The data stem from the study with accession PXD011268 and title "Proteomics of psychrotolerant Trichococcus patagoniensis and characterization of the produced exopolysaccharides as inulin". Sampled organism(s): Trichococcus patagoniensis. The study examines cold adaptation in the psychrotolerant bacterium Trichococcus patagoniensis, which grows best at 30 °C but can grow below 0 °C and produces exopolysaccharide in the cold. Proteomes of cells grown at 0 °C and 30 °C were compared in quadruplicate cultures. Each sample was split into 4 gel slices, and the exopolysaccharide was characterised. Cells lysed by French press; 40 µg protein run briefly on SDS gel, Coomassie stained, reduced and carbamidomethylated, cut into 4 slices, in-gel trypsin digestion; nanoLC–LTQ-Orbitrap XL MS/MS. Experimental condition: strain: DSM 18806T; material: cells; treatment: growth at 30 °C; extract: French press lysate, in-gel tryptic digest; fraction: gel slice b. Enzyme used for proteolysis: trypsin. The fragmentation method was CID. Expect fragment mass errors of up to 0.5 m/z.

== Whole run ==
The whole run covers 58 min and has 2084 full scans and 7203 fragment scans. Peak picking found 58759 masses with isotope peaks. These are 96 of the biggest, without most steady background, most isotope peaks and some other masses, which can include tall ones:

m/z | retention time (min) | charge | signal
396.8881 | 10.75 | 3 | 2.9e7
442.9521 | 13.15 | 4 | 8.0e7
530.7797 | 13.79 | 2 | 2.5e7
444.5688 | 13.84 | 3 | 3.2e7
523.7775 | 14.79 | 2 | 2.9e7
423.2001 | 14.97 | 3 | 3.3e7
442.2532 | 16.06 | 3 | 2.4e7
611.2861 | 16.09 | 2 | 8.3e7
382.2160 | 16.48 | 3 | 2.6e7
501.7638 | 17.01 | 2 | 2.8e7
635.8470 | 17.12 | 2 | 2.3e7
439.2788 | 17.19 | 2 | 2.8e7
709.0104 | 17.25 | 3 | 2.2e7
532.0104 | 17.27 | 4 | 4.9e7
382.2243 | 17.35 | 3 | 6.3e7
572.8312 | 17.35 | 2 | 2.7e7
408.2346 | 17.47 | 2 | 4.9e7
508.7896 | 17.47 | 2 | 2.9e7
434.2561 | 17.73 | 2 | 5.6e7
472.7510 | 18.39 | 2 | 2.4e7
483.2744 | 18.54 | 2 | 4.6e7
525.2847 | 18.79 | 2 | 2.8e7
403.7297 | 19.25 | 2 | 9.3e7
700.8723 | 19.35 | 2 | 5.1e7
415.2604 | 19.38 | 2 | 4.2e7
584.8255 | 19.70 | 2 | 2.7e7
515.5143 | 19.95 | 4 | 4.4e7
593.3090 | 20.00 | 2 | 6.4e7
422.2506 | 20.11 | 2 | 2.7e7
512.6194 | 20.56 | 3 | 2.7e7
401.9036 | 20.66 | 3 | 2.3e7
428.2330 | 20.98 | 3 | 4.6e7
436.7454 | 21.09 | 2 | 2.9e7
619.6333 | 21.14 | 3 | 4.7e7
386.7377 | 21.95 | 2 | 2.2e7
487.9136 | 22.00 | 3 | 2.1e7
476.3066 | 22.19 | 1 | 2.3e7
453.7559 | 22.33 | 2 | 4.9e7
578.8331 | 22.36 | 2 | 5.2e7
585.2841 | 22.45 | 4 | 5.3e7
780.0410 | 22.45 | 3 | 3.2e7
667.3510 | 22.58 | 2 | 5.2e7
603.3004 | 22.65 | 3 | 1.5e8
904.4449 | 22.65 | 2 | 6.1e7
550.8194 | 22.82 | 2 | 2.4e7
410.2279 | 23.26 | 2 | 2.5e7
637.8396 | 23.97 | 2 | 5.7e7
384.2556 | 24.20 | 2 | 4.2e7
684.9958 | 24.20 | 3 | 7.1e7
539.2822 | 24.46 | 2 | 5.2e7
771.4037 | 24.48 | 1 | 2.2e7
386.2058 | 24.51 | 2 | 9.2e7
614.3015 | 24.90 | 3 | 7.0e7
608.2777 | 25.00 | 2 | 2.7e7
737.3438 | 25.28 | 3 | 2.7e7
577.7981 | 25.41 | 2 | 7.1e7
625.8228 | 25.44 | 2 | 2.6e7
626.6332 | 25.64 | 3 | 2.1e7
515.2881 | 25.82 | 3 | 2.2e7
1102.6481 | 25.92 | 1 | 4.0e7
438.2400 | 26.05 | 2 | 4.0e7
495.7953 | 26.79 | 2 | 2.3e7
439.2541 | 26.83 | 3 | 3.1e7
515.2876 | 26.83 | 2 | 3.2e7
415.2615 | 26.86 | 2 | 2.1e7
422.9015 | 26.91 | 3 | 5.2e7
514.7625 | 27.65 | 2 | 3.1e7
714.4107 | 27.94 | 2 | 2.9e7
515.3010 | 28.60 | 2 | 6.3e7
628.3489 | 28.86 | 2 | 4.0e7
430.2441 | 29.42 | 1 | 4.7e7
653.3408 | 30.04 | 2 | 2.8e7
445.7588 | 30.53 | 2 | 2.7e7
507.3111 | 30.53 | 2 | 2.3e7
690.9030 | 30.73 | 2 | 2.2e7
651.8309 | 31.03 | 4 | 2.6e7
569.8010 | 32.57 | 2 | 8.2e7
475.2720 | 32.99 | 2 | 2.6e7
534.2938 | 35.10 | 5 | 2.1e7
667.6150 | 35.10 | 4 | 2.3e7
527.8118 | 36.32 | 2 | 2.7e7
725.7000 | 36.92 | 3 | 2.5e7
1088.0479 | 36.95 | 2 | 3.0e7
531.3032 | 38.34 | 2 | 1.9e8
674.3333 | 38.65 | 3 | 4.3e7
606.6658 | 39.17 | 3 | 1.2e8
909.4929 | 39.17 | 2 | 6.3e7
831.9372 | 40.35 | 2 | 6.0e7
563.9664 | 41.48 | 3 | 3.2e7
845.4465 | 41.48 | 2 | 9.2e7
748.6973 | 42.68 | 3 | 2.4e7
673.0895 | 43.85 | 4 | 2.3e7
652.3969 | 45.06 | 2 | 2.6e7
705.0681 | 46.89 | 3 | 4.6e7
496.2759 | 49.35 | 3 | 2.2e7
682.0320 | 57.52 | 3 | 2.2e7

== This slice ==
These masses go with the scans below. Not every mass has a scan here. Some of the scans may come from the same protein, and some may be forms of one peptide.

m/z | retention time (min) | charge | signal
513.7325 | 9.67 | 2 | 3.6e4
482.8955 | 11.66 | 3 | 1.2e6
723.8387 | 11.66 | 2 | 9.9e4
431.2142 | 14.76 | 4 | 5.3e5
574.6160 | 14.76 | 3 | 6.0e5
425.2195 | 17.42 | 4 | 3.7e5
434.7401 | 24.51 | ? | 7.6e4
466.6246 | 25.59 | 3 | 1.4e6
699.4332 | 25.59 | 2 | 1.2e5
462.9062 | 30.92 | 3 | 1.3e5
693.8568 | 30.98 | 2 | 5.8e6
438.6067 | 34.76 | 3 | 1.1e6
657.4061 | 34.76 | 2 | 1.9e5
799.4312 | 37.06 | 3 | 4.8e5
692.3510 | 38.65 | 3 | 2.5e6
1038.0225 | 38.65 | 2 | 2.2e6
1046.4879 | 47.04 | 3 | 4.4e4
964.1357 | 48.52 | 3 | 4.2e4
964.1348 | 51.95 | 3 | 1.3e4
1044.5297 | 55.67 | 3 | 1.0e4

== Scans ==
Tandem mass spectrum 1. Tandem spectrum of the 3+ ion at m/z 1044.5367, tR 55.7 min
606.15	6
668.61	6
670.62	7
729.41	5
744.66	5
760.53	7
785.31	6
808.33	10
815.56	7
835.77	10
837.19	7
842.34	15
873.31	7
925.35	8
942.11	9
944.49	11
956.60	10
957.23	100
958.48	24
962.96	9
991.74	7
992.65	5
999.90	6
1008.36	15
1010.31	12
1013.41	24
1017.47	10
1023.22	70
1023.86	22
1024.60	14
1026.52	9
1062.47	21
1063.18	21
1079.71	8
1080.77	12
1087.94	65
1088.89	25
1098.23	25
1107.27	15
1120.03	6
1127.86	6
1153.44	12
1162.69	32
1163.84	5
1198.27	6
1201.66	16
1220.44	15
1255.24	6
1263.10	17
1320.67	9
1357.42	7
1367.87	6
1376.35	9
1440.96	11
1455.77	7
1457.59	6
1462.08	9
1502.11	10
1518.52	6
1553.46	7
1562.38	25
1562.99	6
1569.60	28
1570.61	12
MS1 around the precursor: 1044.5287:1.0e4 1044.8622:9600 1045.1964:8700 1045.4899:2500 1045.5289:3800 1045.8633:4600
Peak annotations:
b9+	957.23
y19++	1087.94
b21++	1162.69
y14+	1569.60
b20++	1098.23
b18++	1013.41
b19++	1062.47
b23++	1263.10
b11+ or y21++	1201.66
y9+	1008.36
y11+	1220.44
b8+	842.34
y10+	1107.27
y14+ M+1	1570.61
b21-H2O++	1153.44
b17++	956.60
y7+	808.33
y15++	835.77
b25++	1376.35
y12+	1357.42
y14++	785.31
b22++	1198.27
b7+	729.41
Peptide call: RSESGVIIDPFFLTPDHLVAEAENLM[Oxidation]SK (99%)
Protein: Inosine-5'-monophosphate dehydrogenase (guaB, A0A2T5IIF9)

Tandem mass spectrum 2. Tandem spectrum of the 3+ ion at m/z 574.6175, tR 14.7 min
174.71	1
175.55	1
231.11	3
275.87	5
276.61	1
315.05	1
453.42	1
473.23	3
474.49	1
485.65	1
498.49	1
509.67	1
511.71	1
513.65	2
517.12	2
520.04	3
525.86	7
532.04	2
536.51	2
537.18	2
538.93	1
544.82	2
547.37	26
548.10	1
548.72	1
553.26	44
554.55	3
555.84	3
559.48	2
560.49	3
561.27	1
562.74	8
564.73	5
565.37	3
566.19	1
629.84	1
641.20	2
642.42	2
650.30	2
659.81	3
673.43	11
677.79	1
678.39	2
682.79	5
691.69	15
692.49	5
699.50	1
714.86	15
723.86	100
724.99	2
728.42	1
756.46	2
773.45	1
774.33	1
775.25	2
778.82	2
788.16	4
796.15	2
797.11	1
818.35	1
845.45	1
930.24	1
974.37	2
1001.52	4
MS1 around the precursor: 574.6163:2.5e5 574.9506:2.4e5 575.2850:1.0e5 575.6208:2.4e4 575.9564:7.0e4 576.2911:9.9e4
Peak annotations:
y13++ or b13++	723.86
b13-H2O++ or y13-H2O++	714.86
y12++	673.43
b12-H2O++	641.20
Peptide call: FKTYRGM[Oxidation]GSLAAM[Oxidation]EK (99%)
Protein: Inosine-5'-monophosphate dehydrogenase (guaB, A0A2T5IIF9)

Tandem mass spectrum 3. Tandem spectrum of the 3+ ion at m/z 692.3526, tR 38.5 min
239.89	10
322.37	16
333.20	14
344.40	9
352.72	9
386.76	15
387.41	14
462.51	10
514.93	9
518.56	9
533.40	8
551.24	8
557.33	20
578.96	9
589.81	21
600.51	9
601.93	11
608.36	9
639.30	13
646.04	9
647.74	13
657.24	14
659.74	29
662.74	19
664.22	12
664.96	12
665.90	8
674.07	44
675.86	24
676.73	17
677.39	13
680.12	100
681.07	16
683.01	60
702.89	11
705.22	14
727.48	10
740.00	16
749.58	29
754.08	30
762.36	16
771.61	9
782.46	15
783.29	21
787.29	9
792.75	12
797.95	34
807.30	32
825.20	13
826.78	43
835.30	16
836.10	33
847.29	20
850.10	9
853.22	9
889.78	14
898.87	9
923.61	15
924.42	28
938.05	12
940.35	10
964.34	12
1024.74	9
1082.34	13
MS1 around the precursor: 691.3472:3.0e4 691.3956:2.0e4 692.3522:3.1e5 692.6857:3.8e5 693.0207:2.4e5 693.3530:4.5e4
Peak annotations:
y17++	836.10
b16++	807.30
y3+	333.20
y7+	705.22
y5+	533.40
Peptide call: EQFPEATLIAGNVATAEGTR (90%)
Protein: Inosine-5'-monophosphate dehydrogenase (guaB, A0A2T5IIF9)

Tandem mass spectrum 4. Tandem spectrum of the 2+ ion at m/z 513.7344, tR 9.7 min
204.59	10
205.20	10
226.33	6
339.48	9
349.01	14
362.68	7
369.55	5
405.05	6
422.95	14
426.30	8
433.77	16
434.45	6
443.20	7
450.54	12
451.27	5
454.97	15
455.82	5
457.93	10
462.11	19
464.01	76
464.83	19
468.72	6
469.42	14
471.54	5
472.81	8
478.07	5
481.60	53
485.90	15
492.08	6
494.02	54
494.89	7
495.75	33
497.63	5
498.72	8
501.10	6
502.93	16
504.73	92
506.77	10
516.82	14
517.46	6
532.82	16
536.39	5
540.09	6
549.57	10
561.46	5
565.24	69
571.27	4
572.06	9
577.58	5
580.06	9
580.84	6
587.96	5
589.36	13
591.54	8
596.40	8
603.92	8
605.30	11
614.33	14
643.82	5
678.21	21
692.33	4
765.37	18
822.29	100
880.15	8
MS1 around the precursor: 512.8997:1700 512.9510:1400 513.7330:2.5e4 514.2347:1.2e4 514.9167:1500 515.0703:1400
Peak annotations:
y8+	822.29
prec-H2O++	504.73
y5+	565.24
y4+	494.02
y6+	678.21
b5+	462.11
y7+	765.37
b4+	349.01
y3+	422.95
b2+	205.20
y6++	339.48
b9+	880.15
y4+ M+1	494.89
y3-H2O+	405.05
Peptide call: GM[Oxidation]GSLAAM[Oxidation]EK (99%)
Protein: Inosine-5'-monophosphate dehydrogenase (guaB, A0A2T5IIF9)

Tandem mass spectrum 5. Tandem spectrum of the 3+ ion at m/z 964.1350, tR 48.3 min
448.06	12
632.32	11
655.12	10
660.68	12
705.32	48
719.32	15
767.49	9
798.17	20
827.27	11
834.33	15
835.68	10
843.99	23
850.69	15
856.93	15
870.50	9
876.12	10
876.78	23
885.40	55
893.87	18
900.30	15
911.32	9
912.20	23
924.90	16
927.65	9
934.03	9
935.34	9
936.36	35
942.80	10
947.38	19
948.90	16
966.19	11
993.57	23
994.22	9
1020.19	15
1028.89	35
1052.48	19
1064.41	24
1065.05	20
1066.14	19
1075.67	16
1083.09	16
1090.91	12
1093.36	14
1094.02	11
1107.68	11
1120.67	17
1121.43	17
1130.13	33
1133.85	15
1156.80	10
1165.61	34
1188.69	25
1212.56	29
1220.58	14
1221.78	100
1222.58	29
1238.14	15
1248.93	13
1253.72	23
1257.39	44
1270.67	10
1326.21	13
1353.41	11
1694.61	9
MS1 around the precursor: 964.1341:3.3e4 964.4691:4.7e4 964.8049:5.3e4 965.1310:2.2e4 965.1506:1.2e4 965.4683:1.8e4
Peak annotations:
b23++	1221.78
b16++	885.40
b6+	705.32
b24++	1257.39
b19++	1028.89
b17++	936.36
b22++	1165.61
b21++	1130.13
b20++	1064.41
b18++	993.57
y8+	834.33
y21++	1093.36
y12+ or b11+	1220.58
y4+	448.06
y6+	632.32
Peptide call: NLHLNIPIM[Oxidation]SASM[Oxidation]DTVTDAAMAIAMAR (99%)
Protein: Inosine-5'-monophosphate dehydrogenase (guaB, A0A2T5IIF9)

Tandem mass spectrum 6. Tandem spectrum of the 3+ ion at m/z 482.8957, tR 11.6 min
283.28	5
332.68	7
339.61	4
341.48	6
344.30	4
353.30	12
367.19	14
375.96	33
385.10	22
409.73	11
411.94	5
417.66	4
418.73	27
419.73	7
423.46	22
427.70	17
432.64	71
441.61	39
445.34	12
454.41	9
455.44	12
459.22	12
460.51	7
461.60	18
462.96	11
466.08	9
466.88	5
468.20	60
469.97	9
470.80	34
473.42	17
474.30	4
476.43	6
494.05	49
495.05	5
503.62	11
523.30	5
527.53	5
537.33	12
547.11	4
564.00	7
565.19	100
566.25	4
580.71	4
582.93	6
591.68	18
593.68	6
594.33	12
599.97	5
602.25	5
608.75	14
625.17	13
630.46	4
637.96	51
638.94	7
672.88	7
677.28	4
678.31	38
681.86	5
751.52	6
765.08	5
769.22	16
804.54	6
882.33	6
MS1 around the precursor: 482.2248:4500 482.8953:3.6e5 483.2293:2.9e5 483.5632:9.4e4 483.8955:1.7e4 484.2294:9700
Against scan 4, this peptide measures about 420.21 Da heavier. Shared peaks include scan 4's y4+, y5+, y6+ and y6++. Moved by the same mass: scan 4's b2+ to 625.17 (b5+ here), b4+ to 769.22 (b7+ here), b5+ to 882.33 (b8+ here).
Peak annotations:
y5+	565.19
b8-H2O++	432.64
b9-H2O++	468.20
y4+	494.05
b8++	441.61
y6+	678.31
b7++	385.10
y11++	591.68
b7+	769.22
b5+	625.17
b10-H2O++	503.62
b8+	882.33
y4+ M+1	495.05
y6++	339.61
y5+ M+1	566.25
Peptide call: TYRGM[Oxidation]GSLAAM[Oxidation]EK (99%)
Protein: Inosine-5'-monophosphate dehydrogenase (guaB, A0A2T5IIF9)

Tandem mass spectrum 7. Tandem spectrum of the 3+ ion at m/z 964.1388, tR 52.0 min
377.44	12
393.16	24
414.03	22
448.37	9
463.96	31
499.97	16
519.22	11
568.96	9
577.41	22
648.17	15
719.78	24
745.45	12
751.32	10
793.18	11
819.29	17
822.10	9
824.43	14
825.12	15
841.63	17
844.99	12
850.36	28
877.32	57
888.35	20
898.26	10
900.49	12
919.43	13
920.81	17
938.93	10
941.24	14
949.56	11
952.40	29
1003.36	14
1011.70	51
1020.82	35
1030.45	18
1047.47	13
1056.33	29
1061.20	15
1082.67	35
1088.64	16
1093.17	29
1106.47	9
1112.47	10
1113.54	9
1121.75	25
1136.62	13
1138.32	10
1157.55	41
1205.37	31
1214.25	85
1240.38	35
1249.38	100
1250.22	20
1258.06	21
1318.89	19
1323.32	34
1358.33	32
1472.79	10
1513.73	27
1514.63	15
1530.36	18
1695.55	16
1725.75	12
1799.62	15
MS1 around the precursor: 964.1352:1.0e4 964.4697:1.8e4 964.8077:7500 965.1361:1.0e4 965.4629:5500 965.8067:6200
Peak annotations:
b24++	1249.38
b23++	1214.25
b16++	877.32
b22++	1157.55
b19++	1020.82
b25++	1323.32
b26++	1358.33
y4+	463.96
b20++	1056.33
y8+	850.36
y3+	393.16
b13++	719.78
y5+	577.41
y6+	648.17
b20-H2O++	1047.47
Peptide call: NLHLNIPIM[Oxidation]SASMDTVTDAAMAIAM[Oxidation]AR (45%); else NLHLNIPIMSASM[Oxidation]DTVTDAAMAIAM[Oxidation]AR (45%)
Same sequence; the site is what is uncertain.
Protein: Inosine-5'-monophosphate dehydrogenase (guaB, A0A2T5IIF9)

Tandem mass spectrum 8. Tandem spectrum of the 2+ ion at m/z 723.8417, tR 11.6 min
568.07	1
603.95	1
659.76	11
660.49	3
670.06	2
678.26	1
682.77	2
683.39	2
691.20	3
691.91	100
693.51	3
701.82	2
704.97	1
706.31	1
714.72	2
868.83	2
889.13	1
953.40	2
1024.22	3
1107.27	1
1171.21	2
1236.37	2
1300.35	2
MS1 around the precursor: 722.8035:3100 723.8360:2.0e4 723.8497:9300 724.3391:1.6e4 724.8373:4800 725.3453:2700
Peak annotations:
b10+	1024.22
b12+	1300.35
Peptide call: TYRGM[Oxidation]GSLAAM[Oxidation]EK (90%)
Protein: Inosine-5'-monophosphate dehydrogenase (guaB, A0A2T5IIF9)

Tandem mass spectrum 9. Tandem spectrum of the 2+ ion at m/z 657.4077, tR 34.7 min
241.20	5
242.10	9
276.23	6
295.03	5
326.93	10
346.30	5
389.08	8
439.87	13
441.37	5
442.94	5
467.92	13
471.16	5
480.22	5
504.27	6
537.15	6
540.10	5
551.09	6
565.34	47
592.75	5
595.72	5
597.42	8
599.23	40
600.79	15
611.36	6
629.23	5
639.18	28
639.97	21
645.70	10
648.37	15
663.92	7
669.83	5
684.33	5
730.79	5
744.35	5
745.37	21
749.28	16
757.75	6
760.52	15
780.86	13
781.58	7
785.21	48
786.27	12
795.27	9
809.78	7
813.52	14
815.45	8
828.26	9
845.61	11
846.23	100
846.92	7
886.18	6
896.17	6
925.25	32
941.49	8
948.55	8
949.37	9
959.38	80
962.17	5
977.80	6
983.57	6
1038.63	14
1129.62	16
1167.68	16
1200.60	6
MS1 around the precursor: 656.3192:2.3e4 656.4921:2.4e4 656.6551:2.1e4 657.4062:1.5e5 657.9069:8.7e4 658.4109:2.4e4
Peak annotations:
y7+	846.23
y8+	959.38
y10++	565.34
b9+	925.25
y6+	745.37
y10+	1129.62
b11+	1167.68
y11++	600.79
prec-H2O++	648.37
b10+	1038.63
y7-H2O+	828.26
b3+	242.10
y8-H2O+	941.49
y3+	389.08
y2+	276.23
b6-H2O+	551.09
y4+	504.27
y11+	1200.60
y8++	480.22
Peptide call: LAGLITIKDIEK (99%)
Protein: Inosine-5'-monophosphate dehydrogenase (guaB, A0A2T5IIF9)

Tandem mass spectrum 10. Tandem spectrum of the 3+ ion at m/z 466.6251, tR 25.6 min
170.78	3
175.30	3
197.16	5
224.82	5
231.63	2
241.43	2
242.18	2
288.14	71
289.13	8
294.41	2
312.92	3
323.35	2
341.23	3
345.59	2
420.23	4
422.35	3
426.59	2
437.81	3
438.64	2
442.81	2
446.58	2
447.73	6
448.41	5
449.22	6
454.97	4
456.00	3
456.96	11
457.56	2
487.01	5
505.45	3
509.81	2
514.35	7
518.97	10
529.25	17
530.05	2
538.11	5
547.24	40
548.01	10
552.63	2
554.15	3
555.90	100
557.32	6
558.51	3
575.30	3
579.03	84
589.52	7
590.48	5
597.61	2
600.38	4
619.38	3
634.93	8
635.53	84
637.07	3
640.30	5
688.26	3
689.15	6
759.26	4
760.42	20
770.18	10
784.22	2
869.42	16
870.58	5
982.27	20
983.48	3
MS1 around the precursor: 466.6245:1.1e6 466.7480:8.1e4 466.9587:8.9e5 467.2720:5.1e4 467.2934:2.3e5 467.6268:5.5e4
Peak annotations:
b10++	555.90
y11++	635.53
y10++	579.03
y2+	288.14
b10-H2O++ or b10-NH3++	547.24
y9++	529.25
y7-H2O+	869.42
y7-H2O+ M+1	870.58
b8++	420.23
b3+	341.23
b6++	312.92
b2+	242.18
Peptide call: KLVGILTNRDLR (85%)
Protein: Inosine-5'-monophosphate dehydrogenase (guaB, A0A2T5IIF9)

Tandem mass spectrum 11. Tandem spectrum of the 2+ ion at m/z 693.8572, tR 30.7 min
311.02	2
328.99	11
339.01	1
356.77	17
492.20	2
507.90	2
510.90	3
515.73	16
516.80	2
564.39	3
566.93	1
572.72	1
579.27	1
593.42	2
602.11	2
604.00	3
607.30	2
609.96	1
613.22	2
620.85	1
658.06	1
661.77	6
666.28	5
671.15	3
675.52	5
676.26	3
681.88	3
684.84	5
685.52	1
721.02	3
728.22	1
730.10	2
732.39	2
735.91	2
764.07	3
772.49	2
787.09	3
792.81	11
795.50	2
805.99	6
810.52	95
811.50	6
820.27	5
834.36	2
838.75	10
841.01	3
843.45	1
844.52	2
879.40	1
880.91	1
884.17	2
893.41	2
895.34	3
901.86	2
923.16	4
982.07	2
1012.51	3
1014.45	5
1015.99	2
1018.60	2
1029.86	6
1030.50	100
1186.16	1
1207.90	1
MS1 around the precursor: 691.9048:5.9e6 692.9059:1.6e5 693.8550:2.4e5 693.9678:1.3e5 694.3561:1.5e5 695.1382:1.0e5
Peak annotations:
y9+	1030.50
b4+	356.77
y9++	515.73
a4+	328.99
y7+	820.27
prec-H2O++	684.84
b7+	666.28
y9-H2O+	1012.51
b9+	895.34
y4+	492.20
Peptide call: ISGVPIVNDMGER (99%)
Protein: Inosine-5'-monophosphate dehydrogenase (guaB, A0A2T5IIF9)

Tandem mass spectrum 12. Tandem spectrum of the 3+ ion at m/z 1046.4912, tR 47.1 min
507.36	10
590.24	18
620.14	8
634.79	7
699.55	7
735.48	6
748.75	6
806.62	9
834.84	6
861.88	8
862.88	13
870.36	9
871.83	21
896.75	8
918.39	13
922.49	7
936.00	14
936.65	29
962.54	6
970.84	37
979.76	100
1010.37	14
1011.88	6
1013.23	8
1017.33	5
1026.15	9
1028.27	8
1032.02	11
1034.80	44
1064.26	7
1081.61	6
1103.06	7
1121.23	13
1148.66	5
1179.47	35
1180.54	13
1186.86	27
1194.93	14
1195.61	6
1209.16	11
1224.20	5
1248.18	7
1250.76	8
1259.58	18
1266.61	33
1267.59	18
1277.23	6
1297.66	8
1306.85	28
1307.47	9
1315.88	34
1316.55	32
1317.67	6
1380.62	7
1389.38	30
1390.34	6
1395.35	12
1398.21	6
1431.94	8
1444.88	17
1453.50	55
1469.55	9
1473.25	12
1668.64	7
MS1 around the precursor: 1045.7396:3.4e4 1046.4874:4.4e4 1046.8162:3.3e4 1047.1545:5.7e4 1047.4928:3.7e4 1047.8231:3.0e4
Peak annotations:
b21++	979.76
b29++	1453.50
b21-H2O++	970.84
y10+	1179.47
b27++	1315.88
y11+	1266.61
b28++	1389.38
b20++	936.65
y22++	1186.86
b19++	871.83
b26++	1259.58
y10++	590.24
y11+ M+1	1267.59
b25++	1194.93
b11+	1010.37
b19-H2O++	862.88
y10+ M+1	1180.54
y21++ or b24++	1121.23
b30-H2O++	1473.25
y12+	1395.35
y4+	507.36
y14++	806.62
b16+	1469.55
y16++	870.36
b26-H2O++	1250.76
b22++	1028.27
y5+	620.14
y15+	1668.64
y15++	834.84
b16++	735.48
Peptide call: AMAAGGHAVMLGSMLAGTDESPGEFEIFQGR (99%)
Protein: Inosine-5'-monophosphate dehydrogenase (guaB, A0A2T5IIF9)

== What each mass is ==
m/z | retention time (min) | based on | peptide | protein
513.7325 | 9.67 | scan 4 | GM[Oxidation]GSLAAM[Oxidation]EK | guaB
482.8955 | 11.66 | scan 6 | TYRGM[Oxidation]GSLAAM[Oxidation]EK | guaB
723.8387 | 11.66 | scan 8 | TYRGM[Oxidation]GSLAAM[Oxidation]EK | guaB
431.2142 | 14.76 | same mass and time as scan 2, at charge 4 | FKTYRGM[Oxidation]GSLAAM[Oxidation]EK | guaB
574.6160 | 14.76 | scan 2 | FKTYRGM[Oxidation]GSLAAM[Oxidation]EK | guaB
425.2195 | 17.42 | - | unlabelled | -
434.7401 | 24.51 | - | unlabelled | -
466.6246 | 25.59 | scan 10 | KLVGILTNRDLR | guaB
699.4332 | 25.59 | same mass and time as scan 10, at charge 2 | KLVGILTNRDLR | guaB
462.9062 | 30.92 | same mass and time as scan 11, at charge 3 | ISGVPIVNDMGER | guaB
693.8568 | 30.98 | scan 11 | ISGVPIVNDMGER | guaB
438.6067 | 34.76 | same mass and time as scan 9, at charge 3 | LAGLITIKDIEK | guaB
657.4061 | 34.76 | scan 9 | LAGLITIKDIEK | guaB
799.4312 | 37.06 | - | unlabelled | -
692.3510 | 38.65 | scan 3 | EQFPEATLIAGNVATAEGTR | guaB
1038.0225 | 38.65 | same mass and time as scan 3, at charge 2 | EQFPEATLIAGNVATAEGTR | guaB
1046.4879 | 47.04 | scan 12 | AMAAGGHAVMLGSMLAGTDESPGEFEIFQGR | guaB
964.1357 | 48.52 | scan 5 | NLHLNIPIM[Oxidation]SASM[Oxidation]DTVTDAAMAIAMAR | guaB
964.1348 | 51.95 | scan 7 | NLHLNIPIM[Oxidation]SASMDTVTDAAMAIAM[Oxidation]AR (site uncertain) | guaB
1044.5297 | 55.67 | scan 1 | RSESGVIIDPFFLTPDHLVAEAENLM[Oxidation]SK | guaB

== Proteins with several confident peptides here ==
- Scans 1, 2, 3, 4, 5, 6, 7, 8, 9, 10, 11 and 12: 10 peptides of Inosine-5'-monophosphate dehydrogenase (guaB, A0A2T5IIF9). These scans cover residues 41-67, 92-119, 122-146, 197-208, 271-290, 355-385 and 387-401 of its 494 residues.